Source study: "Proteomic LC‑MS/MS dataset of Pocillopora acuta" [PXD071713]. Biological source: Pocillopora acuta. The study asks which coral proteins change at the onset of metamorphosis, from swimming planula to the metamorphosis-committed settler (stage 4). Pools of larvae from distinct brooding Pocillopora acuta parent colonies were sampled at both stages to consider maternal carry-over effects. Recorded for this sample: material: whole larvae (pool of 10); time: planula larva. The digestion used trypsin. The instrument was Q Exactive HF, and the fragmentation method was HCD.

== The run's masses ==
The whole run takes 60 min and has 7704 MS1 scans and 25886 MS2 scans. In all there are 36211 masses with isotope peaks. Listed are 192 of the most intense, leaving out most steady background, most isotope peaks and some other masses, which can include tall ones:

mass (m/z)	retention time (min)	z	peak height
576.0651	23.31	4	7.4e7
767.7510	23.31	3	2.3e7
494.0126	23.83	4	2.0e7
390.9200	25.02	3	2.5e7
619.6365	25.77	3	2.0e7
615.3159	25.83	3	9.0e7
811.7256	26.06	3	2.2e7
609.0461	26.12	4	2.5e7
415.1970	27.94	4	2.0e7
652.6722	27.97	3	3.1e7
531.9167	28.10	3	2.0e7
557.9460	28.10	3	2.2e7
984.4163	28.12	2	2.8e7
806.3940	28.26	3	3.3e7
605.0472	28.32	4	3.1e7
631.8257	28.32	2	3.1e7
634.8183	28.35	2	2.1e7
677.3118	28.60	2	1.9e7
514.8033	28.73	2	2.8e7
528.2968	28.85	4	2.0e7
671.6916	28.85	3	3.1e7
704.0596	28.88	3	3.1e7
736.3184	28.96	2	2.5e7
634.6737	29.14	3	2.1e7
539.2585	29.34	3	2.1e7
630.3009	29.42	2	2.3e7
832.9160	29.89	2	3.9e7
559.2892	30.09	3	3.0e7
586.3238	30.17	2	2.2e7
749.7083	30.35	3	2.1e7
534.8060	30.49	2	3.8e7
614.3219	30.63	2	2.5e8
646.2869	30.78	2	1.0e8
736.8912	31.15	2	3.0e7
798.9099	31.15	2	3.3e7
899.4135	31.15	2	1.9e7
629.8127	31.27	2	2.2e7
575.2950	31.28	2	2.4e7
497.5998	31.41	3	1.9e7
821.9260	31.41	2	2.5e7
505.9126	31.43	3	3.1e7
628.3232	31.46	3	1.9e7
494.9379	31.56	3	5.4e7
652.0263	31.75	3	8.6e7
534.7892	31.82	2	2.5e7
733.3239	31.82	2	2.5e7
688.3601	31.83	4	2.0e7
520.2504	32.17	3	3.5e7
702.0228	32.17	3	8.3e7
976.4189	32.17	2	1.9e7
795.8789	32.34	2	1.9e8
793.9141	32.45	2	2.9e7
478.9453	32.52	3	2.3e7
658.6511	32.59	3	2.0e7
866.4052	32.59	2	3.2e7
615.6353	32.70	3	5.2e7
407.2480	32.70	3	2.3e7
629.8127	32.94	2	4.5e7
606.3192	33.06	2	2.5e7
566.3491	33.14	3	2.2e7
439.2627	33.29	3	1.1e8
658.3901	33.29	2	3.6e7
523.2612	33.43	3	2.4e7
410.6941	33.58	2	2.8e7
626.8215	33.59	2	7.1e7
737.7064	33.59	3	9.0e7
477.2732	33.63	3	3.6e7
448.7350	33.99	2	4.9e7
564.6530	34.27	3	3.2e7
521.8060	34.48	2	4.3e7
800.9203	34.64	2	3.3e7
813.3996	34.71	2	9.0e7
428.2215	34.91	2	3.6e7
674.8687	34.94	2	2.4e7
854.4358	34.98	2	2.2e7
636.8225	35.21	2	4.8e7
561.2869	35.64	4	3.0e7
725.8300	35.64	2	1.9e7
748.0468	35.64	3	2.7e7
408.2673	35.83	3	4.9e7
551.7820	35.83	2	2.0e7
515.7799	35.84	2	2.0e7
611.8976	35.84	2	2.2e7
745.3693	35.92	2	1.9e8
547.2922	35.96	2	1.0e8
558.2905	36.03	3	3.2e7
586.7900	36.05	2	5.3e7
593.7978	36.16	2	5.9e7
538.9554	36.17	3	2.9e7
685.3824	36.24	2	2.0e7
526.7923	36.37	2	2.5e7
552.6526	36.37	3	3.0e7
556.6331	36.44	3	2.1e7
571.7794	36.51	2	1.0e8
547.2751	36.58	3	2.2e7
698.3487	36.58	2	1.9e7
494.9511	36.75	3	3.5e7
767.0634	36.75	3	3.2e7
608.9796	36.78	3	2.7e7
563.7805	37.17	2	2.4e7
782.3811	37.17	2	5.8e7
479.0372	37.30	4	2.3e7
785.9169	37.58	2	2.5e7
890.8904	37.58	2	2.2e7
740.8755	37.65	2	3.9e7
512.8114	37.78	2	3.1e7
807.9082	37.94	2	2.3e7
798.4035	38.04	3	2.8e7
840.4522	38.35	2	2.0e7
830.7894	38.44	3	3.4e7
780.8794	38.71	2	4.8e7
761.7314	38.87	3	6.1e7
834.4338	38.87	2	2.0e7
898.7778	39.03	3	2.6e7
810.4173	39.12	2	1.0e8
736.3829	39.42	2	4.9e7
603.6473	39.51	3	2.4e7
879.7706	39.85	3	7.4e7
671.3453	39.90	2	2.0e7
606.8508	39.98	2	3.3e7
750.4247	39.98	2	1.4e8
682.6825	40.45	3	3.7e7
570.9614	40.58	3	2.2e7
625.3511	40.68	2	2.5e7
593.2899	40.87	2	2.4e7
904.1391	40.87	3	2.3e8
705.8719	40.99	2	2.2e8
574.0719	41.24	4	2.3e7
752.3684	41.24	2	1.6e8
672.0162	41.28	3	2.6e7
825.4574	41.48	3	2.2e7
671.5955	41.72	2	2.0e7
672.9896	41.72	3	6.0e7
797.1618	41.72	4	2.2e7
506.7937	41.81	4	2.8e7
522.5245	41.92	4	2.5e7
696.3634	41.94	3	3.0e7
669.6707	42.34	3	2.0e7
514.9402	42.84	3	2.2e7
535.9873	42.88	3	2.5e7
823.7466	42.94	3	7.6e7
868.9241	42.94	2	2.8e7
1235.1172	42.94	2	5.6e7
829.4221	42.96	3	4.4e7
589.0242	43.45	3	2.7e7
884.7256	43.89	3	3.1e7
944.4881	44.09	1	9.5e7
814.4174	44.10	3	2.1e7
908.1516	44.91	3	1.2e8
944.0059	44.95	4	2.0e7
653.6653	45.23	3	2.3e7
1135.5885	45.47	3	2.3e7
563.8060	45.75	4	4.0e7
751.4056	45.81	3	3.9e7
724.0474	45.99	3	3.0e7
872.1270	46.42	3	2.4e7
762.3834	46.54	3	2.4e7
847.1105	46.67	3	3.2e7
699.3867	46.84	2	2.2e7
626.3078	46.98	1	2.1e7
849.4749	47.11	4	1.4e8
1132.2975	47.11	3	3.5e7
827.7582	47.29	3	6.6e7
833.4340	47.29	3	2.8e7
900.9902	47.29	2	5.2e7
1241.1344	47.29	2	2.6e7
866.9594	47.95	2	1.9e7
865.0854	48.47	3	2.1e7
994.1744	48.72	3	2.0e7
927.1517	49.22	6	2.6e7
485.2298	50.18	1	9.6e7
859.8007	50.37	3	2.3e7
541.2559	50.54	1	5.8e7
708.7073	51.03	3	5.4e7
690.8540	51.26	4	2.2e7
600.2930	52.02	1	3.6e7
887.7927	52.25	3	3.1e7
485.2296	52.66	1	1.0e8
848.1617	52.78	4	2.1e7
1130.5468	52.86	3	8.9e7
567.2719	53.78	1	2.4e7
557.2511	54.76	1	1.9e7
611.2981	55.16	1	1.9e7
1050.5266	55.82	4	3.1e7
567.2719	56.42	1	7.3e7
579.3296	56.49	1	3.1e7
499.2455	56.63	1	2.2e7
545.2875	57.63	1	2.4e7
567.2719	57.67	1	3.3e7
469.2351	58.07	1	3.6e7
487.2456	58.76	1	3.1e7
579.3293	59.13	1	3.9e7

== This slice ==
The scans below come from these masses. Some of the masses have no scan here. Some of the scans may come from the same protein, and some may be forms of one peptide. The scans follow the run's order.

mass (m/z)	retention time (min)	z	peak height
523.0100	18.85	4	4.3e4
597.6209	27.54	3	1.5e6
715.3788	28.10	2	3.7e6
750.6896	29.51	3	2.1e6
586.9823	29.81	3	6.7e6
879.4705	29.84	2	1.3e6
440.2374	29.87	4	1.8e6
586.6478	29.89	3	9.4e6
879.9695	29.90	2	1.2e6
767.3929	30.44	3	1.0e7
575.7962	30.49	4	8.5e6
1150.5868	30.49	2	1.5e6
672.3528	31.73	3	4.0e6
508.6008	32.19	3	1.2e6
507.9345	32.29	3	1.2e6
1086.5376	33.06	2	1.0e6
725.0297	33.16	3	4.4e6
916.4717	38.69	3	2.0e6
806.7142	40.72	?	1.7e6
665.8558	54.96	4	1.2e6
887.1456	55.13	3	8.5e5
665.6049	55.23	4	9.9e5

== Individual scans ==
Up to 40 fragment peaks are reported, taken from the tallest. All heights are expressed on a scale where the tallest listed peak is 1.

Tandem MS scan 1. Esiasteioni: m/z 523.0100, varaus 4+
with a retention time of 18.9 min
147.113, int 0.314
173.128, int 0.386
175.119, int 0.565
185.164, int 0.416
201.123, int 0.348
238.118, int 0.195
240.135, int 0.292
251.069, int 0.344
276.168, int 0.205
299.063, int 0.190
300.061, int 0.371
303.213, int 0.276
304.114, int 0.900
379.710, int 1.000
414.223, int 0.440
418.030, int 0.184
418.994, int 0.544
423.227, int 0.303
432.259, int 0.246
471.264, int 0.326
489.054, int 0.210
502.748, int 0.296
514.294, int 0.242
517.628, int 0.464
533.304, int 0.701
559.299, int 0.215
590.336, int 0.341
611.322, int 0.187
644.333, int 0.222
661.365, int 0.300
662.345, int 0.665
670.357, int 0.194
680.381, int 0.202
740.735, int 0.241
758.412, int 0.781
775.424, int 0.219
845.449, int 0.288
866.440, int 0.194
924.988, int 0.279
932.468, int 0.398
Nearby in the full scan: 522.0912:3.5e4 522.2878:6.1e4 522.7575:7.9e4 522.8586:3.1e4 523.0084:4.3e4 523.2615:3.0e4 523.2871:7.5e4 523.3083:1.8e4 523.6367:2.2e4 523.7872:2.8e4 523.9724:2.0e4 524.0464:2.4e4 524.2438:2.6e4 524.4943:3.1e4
Proposed sequence: ENANHKNYLDNLETEKR picked at isotope +1 (0.95)
From: Uncharacterized protein (pdam_00001018, A0A3M6T619, Pocillopora damicornis)
Assignments:
175.119: y1
303.213: y2
432.259: y3
533.304: y4
662.345: y5
775.424: y6
502.748: y8^2
559.299: y9^2
644.333: y5-H2O
758.412: y6-NH3
379.710: y6-NH3^2

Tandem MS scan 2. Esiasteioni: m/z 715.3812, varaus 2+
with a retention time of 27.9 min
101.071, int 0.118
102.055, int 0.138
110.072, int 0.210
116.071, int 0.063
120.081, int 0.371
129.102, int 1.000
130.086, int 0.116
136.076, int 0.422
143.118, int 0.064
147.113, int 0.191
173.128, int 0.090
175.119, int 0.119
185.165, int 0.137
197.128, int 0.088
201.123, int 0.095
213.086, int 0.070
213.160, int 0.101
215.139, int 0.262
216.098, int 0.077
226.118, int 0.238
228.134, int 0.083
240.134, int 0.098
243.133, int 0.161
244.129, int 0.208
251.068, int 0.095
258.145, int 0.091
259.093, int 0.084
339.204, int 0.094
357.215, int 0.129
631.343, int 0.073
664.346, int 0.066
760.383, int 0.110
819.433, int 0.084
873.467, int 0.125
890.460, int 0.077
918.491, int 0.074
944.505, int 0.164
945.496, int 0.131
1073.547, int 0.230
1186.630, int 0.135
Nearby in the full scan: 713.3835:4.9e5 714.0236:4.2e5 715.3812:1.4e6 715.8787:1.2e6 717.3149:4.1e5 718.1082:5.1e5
Proposed sequence: DKIEALENELQK (0.99)
From: Uncharacterized protein (pdam_00001018, A0A3M6T619, Pocillopora damicornis)
Assignments:
147.113: y1
631.343: y5
760.383: y6
873.467: y7
944.505: y8
1073.547: y9
1186.630: y10
244.129: b2
357.215: b3
129.102: y1-H2O
130.086: y1-NH3
258.145: y2-NH3
226.118: b2-H2O
339.204: b3-H2O
101.071: Q immonium
102.055: E immonium

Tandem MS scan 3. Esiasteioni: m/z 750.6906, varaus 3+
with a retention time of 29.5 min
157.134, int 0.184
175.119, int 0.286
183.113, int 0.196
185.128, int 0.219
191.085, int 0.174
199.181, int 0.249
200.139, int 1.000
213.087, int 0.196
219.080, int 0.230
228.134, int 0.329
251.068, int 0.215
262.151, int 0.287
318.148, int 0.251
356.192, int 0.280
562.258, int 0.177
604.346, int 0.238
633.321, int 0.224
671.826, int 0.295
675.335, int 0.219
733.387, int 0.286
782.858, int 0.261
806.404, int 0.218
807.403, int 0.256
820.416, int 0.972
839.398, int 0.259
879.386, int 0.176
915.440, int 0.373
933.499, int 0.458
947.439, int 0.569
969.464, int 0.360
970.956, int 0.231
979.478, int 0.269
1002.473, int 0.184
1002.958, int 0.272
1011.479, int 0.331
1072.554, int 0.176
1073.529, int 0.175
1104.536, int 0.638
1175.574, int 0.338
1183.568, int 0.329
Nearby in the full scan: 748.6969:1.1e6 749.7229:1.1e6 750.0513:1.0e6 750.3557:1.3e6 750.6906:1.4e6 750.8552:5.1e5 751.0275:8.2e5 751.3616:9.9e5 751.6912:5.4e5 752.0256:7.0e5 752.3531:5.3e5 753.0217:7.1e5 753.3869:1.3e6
Proposed sequence: NLQSELNQM[Oxidation]APKMDELESR picked at isotope +1 (0.99)
From: Uncharacterized protein (pdam_00001018, A0A3M6T619, Pocillopora damicornis)
Assignments:
175.119: y1
262.151: y2
633.321: y5
879.386: y7
1104.536: y9
1175.574: y10
782.858: y13^2
839.398: y14^2
947.439: y16^2
228.134: b2
356.192: b3
807.403: y14-CH4SO^2
915.440: y16-CH4SO^2
1002.958: y17-NH3^2
200.139: a2
191.085: internal-M[Oxidation]A-CO
219.080: internal-M[Oxidation]A

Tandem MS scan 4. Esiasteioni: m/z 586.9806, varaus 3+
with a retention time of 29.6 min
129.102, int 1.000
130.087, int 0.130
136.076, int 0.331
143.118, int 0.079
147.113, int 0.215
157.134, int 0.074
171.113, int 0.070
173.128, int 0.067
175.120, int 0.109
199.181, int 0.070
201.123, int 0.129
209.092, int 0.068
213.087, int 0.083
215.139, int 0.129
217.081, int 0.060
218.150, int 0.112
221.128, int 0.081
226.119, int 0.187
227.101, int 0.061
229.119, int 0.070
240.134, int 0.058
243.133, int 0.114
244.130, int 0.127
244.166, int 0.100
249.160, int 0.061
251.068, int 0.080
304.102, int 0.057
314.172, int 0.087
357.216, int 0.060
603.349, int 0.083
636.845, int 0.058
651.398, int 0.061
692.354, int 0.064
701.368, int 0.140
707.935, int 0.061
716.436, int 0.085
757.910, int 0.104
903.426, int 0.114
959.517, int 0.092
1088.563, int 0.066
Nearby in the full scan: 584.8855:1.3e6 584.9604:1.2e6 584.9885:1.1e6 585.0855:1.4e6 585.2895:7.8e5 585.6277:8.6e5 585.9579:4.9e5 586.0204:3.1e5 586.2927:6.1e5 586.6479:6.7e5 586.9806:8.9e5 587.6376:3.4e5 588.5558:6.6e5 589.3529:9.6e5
Proposed sequence: DKIEALENELQKEAK picked at isotope +1 (0.99)
From: Uncharacterized protein (pdam_00001018, A0A3M6T619, Pocillopora damicornis)
Assignments:
147.113: y1
218.150: y2
603.349: y5
716.436: y6
959.517: y8
1088.563: y9
636.845: y11^2
701.368: y12^2
757.910: y13^2
244.130: b2
357.216: b3
129.102: y1-H2O
130.087: y1-NH3
201.123: y2-NH3
226.119: b2-H2O
227.101: b2-NH3
314.172: internal-IEA

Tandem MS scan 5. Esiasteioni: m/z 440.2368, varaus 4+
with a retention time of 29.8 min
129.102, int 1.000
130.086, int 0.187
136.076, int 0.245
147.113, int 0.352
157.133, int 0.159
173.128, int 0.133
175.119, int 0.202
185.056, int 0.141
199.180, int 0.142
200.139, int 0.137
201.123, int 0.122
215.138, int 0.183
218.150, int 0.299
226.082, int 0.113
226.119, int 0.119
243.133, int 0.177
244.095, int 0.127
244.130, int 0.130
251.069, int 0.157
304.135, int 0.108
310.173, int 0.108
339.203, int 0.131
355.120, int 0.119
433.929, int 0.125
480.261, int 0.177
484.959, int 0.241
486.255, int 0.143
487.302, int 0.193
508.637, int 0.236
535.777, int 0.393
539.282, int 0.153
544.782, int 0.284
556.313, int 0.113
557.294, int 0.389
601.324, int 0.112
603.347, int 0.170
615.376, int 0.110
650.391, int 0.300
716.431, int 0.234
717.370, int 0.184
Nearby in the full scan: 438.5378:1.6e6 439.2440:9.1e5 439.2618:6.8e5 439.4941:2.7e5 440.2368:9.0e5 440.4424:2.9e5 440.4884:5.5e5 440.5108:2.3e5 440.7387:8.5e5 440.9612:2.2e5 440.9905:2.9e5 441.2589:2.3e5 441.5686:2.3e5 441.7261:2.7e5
Proposed sequence: DKIEALENELQKEAK (0.99)
From: Uncharacterized protein (pdam_00001018, A0A3M6T619, Pocillopora damicornis)
Assignments:
147.113: y1
218.150: y2
603.347: y5
716.431: y6
480.261: y8^2
544.782: y9^2
601.324: y10^2
244.130: b2
486.255: b4
557.294: b5
129.102: y1-H2O
130.086: y1-NH3
200.139: y2-H2O
201.123: y2-NH3
535.777: y9-H2O^2
226.119: b2-H2O
339.203: b3-H2O
539.282: b5-H2O
215.138: internal-IE-CO
226.082: internal-EN-H2O
243.133: internal-IE
244.095: internal-EN

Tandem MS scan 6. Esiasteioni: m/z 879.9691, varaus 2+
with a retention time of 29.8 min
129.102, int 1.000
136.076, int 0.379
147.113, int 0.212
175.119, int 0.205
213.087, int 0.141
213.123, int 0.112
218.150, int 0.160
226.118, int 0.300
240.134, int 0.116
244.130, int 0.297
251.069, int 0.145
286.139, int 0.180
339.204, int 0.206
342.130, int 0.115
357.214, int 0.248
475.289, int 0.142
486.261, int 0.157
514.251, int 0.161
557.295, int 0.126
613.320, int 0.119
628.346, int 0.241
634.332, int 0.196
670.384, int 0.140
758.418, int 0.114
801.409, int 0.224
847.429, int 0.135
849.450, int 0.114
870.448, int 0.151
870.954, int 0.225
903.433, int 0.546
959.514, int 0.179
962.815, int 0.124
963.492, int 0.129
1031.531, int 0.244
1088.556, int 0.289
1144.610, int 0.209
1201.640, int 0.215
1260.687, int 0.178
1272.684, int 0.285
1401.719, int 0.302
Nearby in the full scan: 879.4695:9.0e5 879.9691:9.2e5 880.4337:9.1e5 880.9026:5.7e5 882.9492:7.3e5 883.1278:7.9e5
Proposed sequence: DKIEALENELQKEAK picked at isotope +1 (0.99)
From: Uncharacterized protein (pdam_00001018, A0A3M6T619, Pocillopora damicornis)
Assignments:
147.113: y1
218.150: y2
475.289: y4
959.514: y8
1088.556: y9
1201.640: y10
1272.684: y11
1401.719: y12
244.130: b2
357.214: b3
486.261: b4
557.295: b5
670.384: b6
129.102: y1-H2O
226.118: b2-H2O
339.204: b3-H2O
870.448: p-H2O^2
870.954: p-NH3^2

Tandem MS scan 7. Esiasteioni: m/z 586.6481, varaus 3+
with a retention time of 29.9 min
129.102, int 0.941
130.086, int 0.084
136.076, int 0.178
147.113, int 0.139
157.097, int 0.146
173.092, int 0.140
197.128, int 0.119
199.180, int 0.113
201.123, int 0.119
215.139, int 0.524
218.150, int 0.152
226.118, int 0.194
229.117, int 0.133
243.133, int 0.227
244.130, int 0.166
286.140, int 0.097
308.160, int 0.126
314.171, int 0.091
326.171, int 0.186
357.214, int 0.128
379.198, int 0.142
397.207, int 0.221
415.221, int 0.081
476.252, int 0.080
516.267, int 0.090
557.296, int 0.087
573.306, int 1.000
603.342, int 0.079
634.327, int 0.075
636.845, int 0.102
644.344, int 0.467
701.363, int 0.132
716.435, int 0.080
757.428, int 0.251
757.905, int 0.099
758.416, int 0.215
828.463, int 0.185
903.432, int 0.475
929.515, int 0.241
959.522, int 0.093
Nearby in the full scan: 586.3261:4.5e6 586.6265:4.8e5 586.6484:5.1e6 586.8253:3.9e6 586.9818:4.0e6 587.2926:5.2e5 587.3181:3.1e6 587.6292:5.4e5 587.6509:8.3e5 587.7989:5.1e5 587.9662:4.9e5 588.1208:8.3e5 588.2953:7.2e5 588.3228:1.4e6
The same neutral mass as scan 5, in a different charge state and at about the same time. Recurring here: that scan's b2, b5, y1, y2, y5 and y6.
Proposed sequence: DKIEALENELQKEAK (0.99)
From: Uncharacterized protein (pdam_00001018, A0A3M6T619, Pocillopora damicornis)
Assignments:
147.113: y1
218.150: y2
603.342: y5
716.435: y6
959.522: y8
636.845: y11^2
701.363: y12^2
757.905: y13^2
244.130: b2
357.214: b3
557.296: b5
129.102: y1-H2O
130.086: y1-NH3
201.123: y2-NH3
828.463: y7-NH3
226.118: b2-H2O
314.171: internal-IEA
Another precursor seems to contribute: EITALAPPTMK, charge 2, m/z 586.32; its peaks: b2 243.133, b4 415.221, y4 476.252, y5 573.306, y6 644.344, y7 757.428, y9 929.515

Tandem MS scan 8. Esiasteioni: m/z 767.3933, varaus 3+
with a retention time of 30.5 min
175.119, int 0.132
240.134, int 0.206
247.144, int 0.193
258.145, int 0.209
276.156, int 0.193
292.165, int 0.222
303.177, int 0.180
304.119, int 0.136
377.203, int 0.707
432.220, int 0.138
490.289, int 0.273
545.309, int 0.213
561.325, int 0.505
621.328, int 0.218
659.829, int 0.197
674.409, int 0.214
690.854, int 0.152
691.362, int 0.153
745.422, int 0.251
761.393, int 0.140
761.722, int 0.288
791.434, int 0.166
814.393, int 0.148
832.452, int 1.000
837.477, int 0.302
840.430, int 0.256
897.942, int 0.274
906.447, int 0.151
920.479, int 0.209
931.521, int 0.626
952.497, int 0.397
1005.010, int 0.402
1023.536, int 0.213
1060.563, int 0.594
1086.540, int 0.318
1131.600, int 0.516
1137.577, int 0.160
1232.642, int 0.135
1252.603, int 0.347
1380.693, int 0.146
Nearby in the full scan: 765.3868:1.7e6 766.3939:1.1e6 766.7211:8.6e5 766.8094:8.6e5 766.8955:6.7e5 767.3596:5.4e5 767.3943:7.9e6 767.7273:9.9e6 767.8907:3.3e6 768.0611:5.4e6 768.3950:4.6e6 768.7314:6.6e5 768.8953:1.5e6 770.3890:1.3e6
Proposed sequence: KYTIDGLEKDNADYIAITEK (0.99)
From: Uncharacterized protein (pdam_00001018, A0A3M6T619, Pocillopora damicornis)
Assignments:
276.156: y2
377.203: y3
490.289: y4
561.325: y5
674.409: y6
837.477: y7
952.497: y8
1023.536: y9
1137.577: y10
1252.603: y11
1380.693: y12
690.854: y12^2
840.430: y15^2
897.942: y16^2
1005.010: y18^2
1086.540: y19^2
292.165: b2
621.328: b5
791.434: b7
920.479: b8
258.145: y2-H2O
761.393: p-H2O^3
761.722: p-NH3^3
691.362: y12^2 iso1

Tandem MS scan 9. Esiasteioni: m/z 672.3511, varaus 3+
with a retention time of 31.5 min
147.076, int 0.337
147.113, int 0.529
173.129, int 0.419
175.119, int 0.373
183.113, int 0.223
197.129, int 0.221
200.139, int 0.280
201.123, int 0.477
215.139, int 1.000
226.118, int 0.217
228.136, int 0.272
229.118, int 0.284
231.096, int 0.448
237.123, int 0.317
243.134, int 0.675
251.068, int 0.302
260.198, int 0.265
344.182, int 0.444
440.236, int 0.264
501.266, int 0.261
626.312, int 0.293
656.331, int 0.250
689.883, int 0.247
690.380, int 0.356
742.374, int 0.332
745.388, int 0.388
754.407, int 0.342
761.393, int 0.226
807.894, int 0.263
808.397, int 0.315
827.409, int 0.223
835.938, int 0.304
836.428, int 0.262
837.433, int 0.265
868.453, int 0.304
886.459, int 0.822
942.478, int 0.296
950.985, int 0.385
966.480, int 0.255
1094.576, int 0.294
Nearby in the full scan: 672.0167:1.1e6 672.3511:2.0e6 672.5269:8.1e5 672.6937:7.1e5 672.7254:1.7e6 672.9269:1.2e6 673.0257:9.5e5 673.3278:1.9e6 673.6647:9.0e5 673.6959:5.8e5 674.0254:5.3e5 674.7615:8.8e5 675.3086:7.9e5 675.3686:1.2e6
Proposed sequence: IETYEGKVKEFSDDLIK picked at isotope +1 (0.99)
From: Uncharacterized protein (pdam_00001018, A0A3M6T619, Pocillopora damicornis)
Assignments:
147.113: y1
260.198: y2
837.433: y7
966.480: y8
1094.576: y9
689.883: y12^2
754.407: y13^2
835.938: y14^2
886.459: y15^2
950.985: y16^2
243.134: b2
344.182: b3
942.478: y16-NH3^2
215.139: a2
201.123: internal-DL-CO
229.118: internal-DL
231.096: internal-ET
690.380: y12^2 iso1

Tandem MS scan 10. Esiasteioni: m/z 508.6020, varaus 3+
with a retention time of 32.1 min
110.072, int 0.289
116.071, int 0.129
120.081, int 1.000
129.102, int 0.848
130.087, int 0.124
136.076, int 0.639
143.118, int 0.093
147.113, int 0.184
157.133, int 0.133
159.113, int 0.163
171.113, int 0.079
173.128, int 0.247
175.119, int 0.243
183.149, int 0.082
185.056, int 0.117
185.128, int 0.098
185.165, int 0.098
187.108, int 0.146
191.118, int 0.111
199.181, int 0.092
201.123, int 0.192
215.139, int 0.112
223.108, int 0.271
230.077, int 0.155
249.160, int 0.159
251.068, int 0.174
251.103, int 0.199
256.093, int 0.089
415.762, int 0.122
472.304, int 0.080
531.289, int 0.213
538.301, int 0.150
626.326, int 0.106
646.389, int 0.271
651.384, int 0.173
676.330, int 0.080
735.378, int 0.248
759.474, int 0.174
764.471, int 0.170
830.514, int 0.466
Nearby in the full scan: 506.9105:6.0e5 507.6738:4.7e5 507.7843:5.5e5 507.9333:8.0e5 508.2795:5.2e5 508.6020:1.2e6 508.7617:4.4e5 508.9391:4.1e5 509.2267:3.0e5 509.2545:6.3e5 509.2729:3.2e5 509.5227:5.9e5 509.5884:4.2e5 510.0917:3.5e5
Proposed sequence: DNADYIAITEKLR picked at isotope +2 (0.99)
From: Uncharacterized protein (pdam_00001018, A0A3M6T619, Pocillopora damicornis)
Assignments:
175.119: y1
646.389: y5
759.474: y6
830.514: y7
415.762: y7^2
472.304: y8^2
230.077: b2
136.076: Y immonium

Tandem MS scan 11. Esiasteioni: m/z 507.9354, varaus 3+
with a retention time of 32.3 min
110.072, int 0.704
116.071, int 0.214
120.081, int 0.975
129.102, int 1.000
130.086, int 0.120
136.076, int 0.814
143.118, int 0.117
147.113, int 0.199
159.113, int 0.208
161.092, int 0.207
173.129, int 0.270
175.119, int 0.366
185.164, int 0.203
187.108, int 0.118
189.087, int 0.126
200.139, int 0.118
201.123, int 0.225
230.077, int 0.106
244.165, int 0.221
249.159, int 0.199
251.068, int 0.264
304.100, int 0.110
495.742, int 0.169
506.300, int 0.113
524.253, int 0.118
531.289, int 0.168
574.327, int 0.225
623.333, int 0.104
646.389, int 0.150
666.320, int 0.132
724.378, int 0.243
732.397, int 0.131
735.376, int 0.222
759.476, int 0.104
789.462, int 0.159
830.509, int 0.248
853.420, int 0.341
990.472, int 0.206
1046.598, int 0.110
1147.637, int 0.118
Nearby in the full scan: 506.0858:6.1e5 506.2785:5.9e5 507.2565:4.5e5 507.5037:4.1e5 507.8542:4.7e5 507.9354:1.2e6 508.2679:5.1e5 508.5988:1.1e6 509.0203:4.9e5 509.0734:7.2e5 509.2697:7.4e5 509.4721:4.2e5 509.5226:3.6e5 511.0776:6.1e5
Proposed sequence: DNADYIAITEKLR (0.90)
From: Uncharacterized protein (pdam_00001018, A0A3M6T619, Pocillopora damicornis)
Assignments:
175.119: y1
646.389: y5
759.476: y6
830.509: y7
230.077: b2
200.139: y3-NH3^2
136.076: Y immonium

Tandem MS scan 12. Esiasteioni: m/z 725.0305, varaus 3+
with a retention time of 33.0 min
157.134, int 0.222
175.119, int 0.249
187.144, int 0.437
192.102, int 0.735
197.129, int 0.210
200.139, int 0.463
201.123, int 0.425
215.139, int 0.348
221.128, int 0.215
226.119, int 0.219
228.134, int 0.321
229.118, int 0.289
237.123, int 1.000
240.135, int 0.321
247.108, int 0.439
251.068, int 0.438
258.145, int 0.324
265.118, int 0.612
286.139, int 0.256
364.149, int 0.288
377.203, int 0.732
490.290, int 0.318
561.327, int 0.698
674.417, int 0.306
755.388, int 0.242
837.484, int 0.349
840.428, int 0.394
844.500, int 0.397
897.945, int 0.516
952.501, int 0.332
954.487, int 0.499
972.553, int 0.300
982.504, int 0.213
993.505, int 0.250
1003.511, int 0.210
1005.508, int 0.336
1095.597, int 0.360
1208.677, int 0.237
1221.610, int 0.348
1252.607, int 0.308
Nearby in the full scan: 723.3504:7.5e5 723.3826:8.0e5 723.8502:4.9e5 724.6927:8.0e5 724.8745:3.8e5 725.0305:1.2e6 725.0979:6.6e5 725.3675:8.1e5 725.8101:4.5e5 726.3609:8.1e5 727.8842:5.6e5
Proposed sequence: YTIDGLEKDNADYIAITEK picked at isotope +1 (0.99)
From: Uncharacterized protein (pdam_00001018, A0A3M6T619, Pocillopora damicornis)
Assignments:
377.203: y3
490.290: y4
561.327: y5
674.417: y6
837.484: y7
952.501: y8
1252.607: y11
755.388: y13^2
840.428: y15^2
897.945: y16^2
954.487: y17^2
265.118: b2
258.145: y2-H2O
247.108: b2-H2O
237.123: a2
187.144: internal-TI-CO
197.129: internal-TI-H2O
201.123: internal-ID-CO
215.139: internal-TI
229.118: internal-ID
286.139: internal-IDG

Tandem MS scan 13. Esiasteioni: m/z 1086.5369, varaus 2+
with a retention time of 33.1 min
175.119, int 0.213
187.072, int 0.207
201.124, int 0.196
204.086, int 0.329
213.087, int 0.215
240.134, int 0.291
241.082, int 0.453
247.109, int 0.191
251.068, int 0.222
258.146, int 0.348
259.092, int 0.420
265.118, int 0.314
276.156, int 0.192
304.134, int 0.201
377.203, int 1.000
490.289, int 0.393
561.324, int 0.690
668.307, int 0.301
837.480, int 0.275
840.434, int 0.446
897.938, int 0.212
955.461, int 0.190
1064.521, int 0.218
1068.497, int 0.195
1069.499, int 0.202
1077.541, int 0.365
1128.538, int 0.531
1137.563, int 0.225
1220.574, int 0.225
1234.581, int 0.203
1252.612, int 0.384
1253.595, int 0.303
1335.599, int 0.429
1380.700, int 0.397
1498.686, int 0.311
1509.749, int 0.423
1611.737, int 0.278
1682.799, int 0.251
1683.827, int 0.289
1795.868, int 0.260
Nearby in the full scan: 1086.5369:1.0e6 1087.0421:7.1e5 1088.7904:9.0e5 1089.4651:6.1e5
Relative to scan 8, this peptide measures about 128.10 Da lighter. Shared peaks include scan 8's y4, y5, y7, y10, y11, y12, y15^2 and y16^2.
Proposed sequence: YTIDGLEKDNADYIAITEK (0.99)
From: Uncharacterized protein (pdam_00001018, A0A3M6T619, Pocillopora damicornis)
Assignments:
276.156: y2
377.203: y3
490.289: y4
561.324: y5
837.480: y7
1137.563: y10
1252.612: y11
1380.700: y12
1509.749: y13
840.434: y15^2
897.938: y16^2
265.118: b2
1220.574: b11
1335.599: b12
668.307: b12^2
1498.686: b13
1611.737: b14
1682.799: b15
1795.868: b16
258.146: y2-H2O
1234.581: y11-H2O
247.109: b2-H2O
1077.541: p-H2O^2
187.072: internal-AD

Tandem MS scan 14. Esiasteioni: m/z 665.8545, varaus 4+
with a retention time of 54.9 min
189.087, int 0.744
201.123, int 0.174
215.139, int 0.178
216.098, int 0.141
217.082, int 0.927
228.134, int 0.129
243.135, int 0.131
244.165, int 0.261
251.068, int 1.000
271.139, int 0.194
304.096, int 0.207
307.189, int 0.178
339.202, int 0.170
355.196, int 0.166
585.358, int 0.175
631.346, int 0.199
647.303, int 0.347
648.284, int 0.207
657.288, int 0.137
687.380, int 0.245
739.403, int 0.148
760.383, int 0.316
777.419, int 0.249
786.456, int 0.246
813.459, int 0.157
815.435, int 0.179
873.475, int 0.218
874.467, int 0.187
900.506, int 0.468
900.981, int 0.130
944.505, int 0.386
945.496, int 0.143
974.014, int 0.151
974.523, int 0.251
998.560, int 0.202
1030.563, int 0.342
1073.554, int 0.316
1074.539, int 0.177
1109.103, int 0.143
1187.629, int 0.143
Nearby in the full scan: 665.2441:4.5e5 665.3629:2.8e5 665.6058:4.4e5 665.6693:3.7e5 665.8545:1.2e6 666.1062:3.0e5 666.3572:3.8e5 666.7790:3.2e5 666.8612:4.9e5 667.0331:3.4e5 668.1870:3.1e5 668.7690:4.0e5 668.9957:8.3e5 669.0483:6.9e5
Proposed sequence: SELNGVIM[Oxidation]TLRDKIEALENELQK picked at isotope +1 (0.70); alternatively SELN[Deamidated]GVIM[Oxidation]TLRDKIEALENELQK (0.30)
Either deamidation, or the instrument picked a heavier isotope.
From: Uncharacterized protein (pdam_00001018, A0A3M6T619, Pocillopora damicornis)
Assignments under the best match:
631.346: y5
760.383: y6
873.475: y7
944.505: y8
1073.554: y9
900.506: y15^2
974.014: y16^2
1030.563: y17^2
687.380: y17^3
739.403: y19^3
777.419: y20^3
217.082: b2
1074.539: b10
998.560: y17-CH4SO^2
189.087: a2
215.139: internal-TL
228.134: internal-LN
243.135: internal-EL
271.139: internal-NGV
974.523: y16^2 iso1

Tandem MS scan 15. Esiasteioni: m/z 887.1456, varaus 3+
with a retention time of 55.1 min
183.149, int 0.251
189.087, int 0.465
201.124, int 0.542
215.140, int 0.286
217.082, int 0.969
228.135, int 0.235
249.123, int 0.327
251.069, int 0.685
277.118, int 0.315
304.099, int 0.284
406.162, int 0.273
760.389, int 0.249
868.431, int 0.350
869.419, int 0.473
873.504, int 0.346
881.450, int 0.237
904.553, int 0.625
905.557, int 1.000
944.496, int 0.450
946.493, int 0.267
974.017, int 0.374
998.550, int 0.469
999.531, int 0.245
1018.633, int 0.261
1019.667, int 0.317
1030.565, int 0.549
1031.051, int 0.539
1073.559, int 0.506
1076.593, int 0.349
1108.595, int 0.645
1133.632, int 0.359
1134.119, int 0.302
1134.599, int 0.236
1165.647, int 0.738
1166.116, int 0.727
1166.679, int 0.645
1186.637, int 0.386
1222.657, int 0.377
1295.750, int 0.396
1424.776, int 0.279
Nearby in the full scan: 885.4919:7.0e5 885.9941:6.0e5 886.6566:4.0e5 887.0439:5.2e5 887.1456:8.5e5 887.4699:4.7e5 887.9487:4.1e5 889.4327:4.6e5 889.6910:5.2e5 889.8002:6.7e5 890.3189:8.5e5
Against scan 2, this peptide measures about 1229.67 Da heavier. The peaks in common include scan 2's y6, y8, y9 and y10.
Proposed sequence: SELNGVIM[Oxidation]TLRDKIEALENELQK (0.90)
From: Uncharacterized protein (pdam_00001018, A0A3M6T619, Pocillopora damicornis)
Assignments:
760.389: y6
944.496: y8
1073.559: y9
1186.637: y10
974.017: y16^2
1030.565: y17^2
1108.595: y19^2
217.082: b2
189.087: a2
881.450: p-NH3^3

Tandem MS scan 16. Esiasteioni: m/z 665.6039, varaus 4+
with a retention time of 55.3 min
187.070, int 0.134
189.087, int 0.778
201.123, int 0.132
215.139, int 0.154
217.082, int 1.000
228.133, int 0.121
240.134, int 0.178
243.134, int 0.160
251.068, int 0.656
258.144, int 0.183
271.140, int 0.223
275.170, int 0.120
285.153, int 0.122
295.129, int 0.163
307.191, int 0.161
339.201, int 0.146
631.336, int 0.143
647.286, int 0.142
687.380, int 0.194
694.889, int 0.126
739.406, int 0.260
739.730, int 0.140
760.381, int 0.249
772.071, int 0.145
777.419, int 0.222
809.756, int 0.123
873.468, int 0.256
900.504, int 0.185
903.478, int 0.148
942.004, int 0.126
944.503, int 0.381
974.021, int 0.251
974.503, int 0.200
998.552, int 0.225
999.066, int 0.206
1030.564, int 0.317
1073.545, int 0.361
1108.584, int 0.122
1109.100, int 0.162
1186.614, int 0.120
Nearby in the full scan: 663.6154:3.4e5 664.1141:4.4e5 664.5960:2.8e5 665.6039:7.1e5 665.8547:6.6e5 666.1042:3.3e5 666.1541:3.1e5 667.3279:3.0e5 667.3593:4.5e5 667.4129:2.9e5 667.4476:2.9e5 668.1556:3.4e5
Same neutral mass as scan 15, in a different charge state and at about the same time. Shared peaks include that scan's b2, y6, y8, y9, y10, y16^2, y17^2 and y19^2.
Proposed sequence: SELNGVIM[Oxidation]TLRDKIEALENELQK (0.99)
From: Uncharacterized protein (pdam_00001018, A0A3M6T619, Pocillopora damicornis)
Assignments:
275.170: y2
631.336: y5
760.381: y6
873.468: y7
944.503: y8
1073.545: y9
1186.614: y10
900.504: y15^2
974.021: y16^2
1030.564: y17^2
687.380: y17^3
1108.584: y19^2
739.406: y19^3
777.419: y20^3
217.082: b2
258.144: y2-NH3
998.552: y17-CH4SO^2
942.004: b17-NH3^2
189.087: a2
215.139: internal-TL
228.133: internal-LN
243.134: internal-EL
271.140: internal-NGV

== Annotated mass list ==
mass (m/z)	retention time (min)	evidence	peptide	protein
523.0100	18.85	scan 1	ENANHKNYLDNLETEKR picked at isotope +1	Uncharacterized protein (A0A3M6T619)
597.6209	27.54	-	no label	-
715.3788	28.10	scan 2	DKIEALENELQK	Uncharacterized protein (A0A3M6T619)
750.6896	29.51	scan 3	NLQSELNQM[Oxidation]APKMDELESR picked at isotope +1	Uncharacterized protein (A0A3M6T619)
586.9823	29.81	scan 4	DKIEALENELQKEAK picked at isotope +1	Uncharacterized protein (A0A3M6T619)
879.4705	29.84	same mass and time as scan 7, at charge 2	DKIEALENELQKEAK	Uncharacterized protein (A0A3M6T619)
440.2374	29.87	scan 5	DKIEALENELQKEAK	Uncharacterized protein (A0A3M6T619)
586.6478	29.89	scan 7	DKIEALENELQKEAK	Uncharacterized protein (A0A3M6T619)
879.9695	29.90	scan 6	DKIEALENELQKEAK picked at isotope +1	Uncharacterized protein (A0A3M6T619)
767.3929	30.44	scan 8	KYTIDGLEKDNADYIAITEK	Uncharacterized protein (A0A3M6T619)
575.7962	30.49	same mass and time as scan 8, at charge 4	KYTIDGLEKDNADYIAITEK	Uncharacterized protein (A0A3M6T619)
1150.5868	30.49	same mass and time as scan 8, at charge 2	KYTIDGLEKDNADYIAITEK	Uncharacterized protein (A0A3M6T619)
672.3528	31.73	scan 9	IETYEGKVKEFSDDLIK picked at isotope +1	Uncharacterized protein (A0A3M6T619)
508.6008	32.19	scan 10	DNADYIAITEKLR picked at isotope +2	Uncharacterized protein (A0A3M6T619)
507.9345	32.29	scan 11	DNADYIAITEKLR	Uncharacterized protein (A0A3M6T619)
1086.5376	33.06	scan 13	YTIDGLEKDNADYIAITEK	Uncharacterized protein (A0A3M6T619)
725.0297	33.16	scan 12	YTIDGLEKDNADYIAITEK picked at isotope +1	Uncharacterized protein (A0A3M6T619)
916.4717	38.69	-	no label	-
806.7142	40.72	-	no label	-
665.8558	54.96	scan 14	SELNGVIM[Oxidation]TLRDKIEALENELQK picked at isotope +1 (uncertain)	Uncharacterized protein (A0A3M6T619)
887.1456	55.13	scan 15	SELNGVIM[Oxidation]TLRDKIEALENELQK	Uncharacterized protein (A0A3M6T619)
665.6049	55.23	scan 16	SELNGVIM[Oxidation]TLRDKIEALENELQK	Uncharacterized protein (A0A3M6T619)

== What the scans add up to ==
- Scans 1, 2, 3, 4, 5, 6, 7, 8, 9, 10, 11, 12, 13, 14, 15 and 16: 9 peptides of Uncharacterized protein (pdam_00001018, A0A3M6T619, Pocillopora damicornis). These scans cover residues 2139-2155, 2203-2228, 2276-2297 and 2299-2334 of its 2782 residues.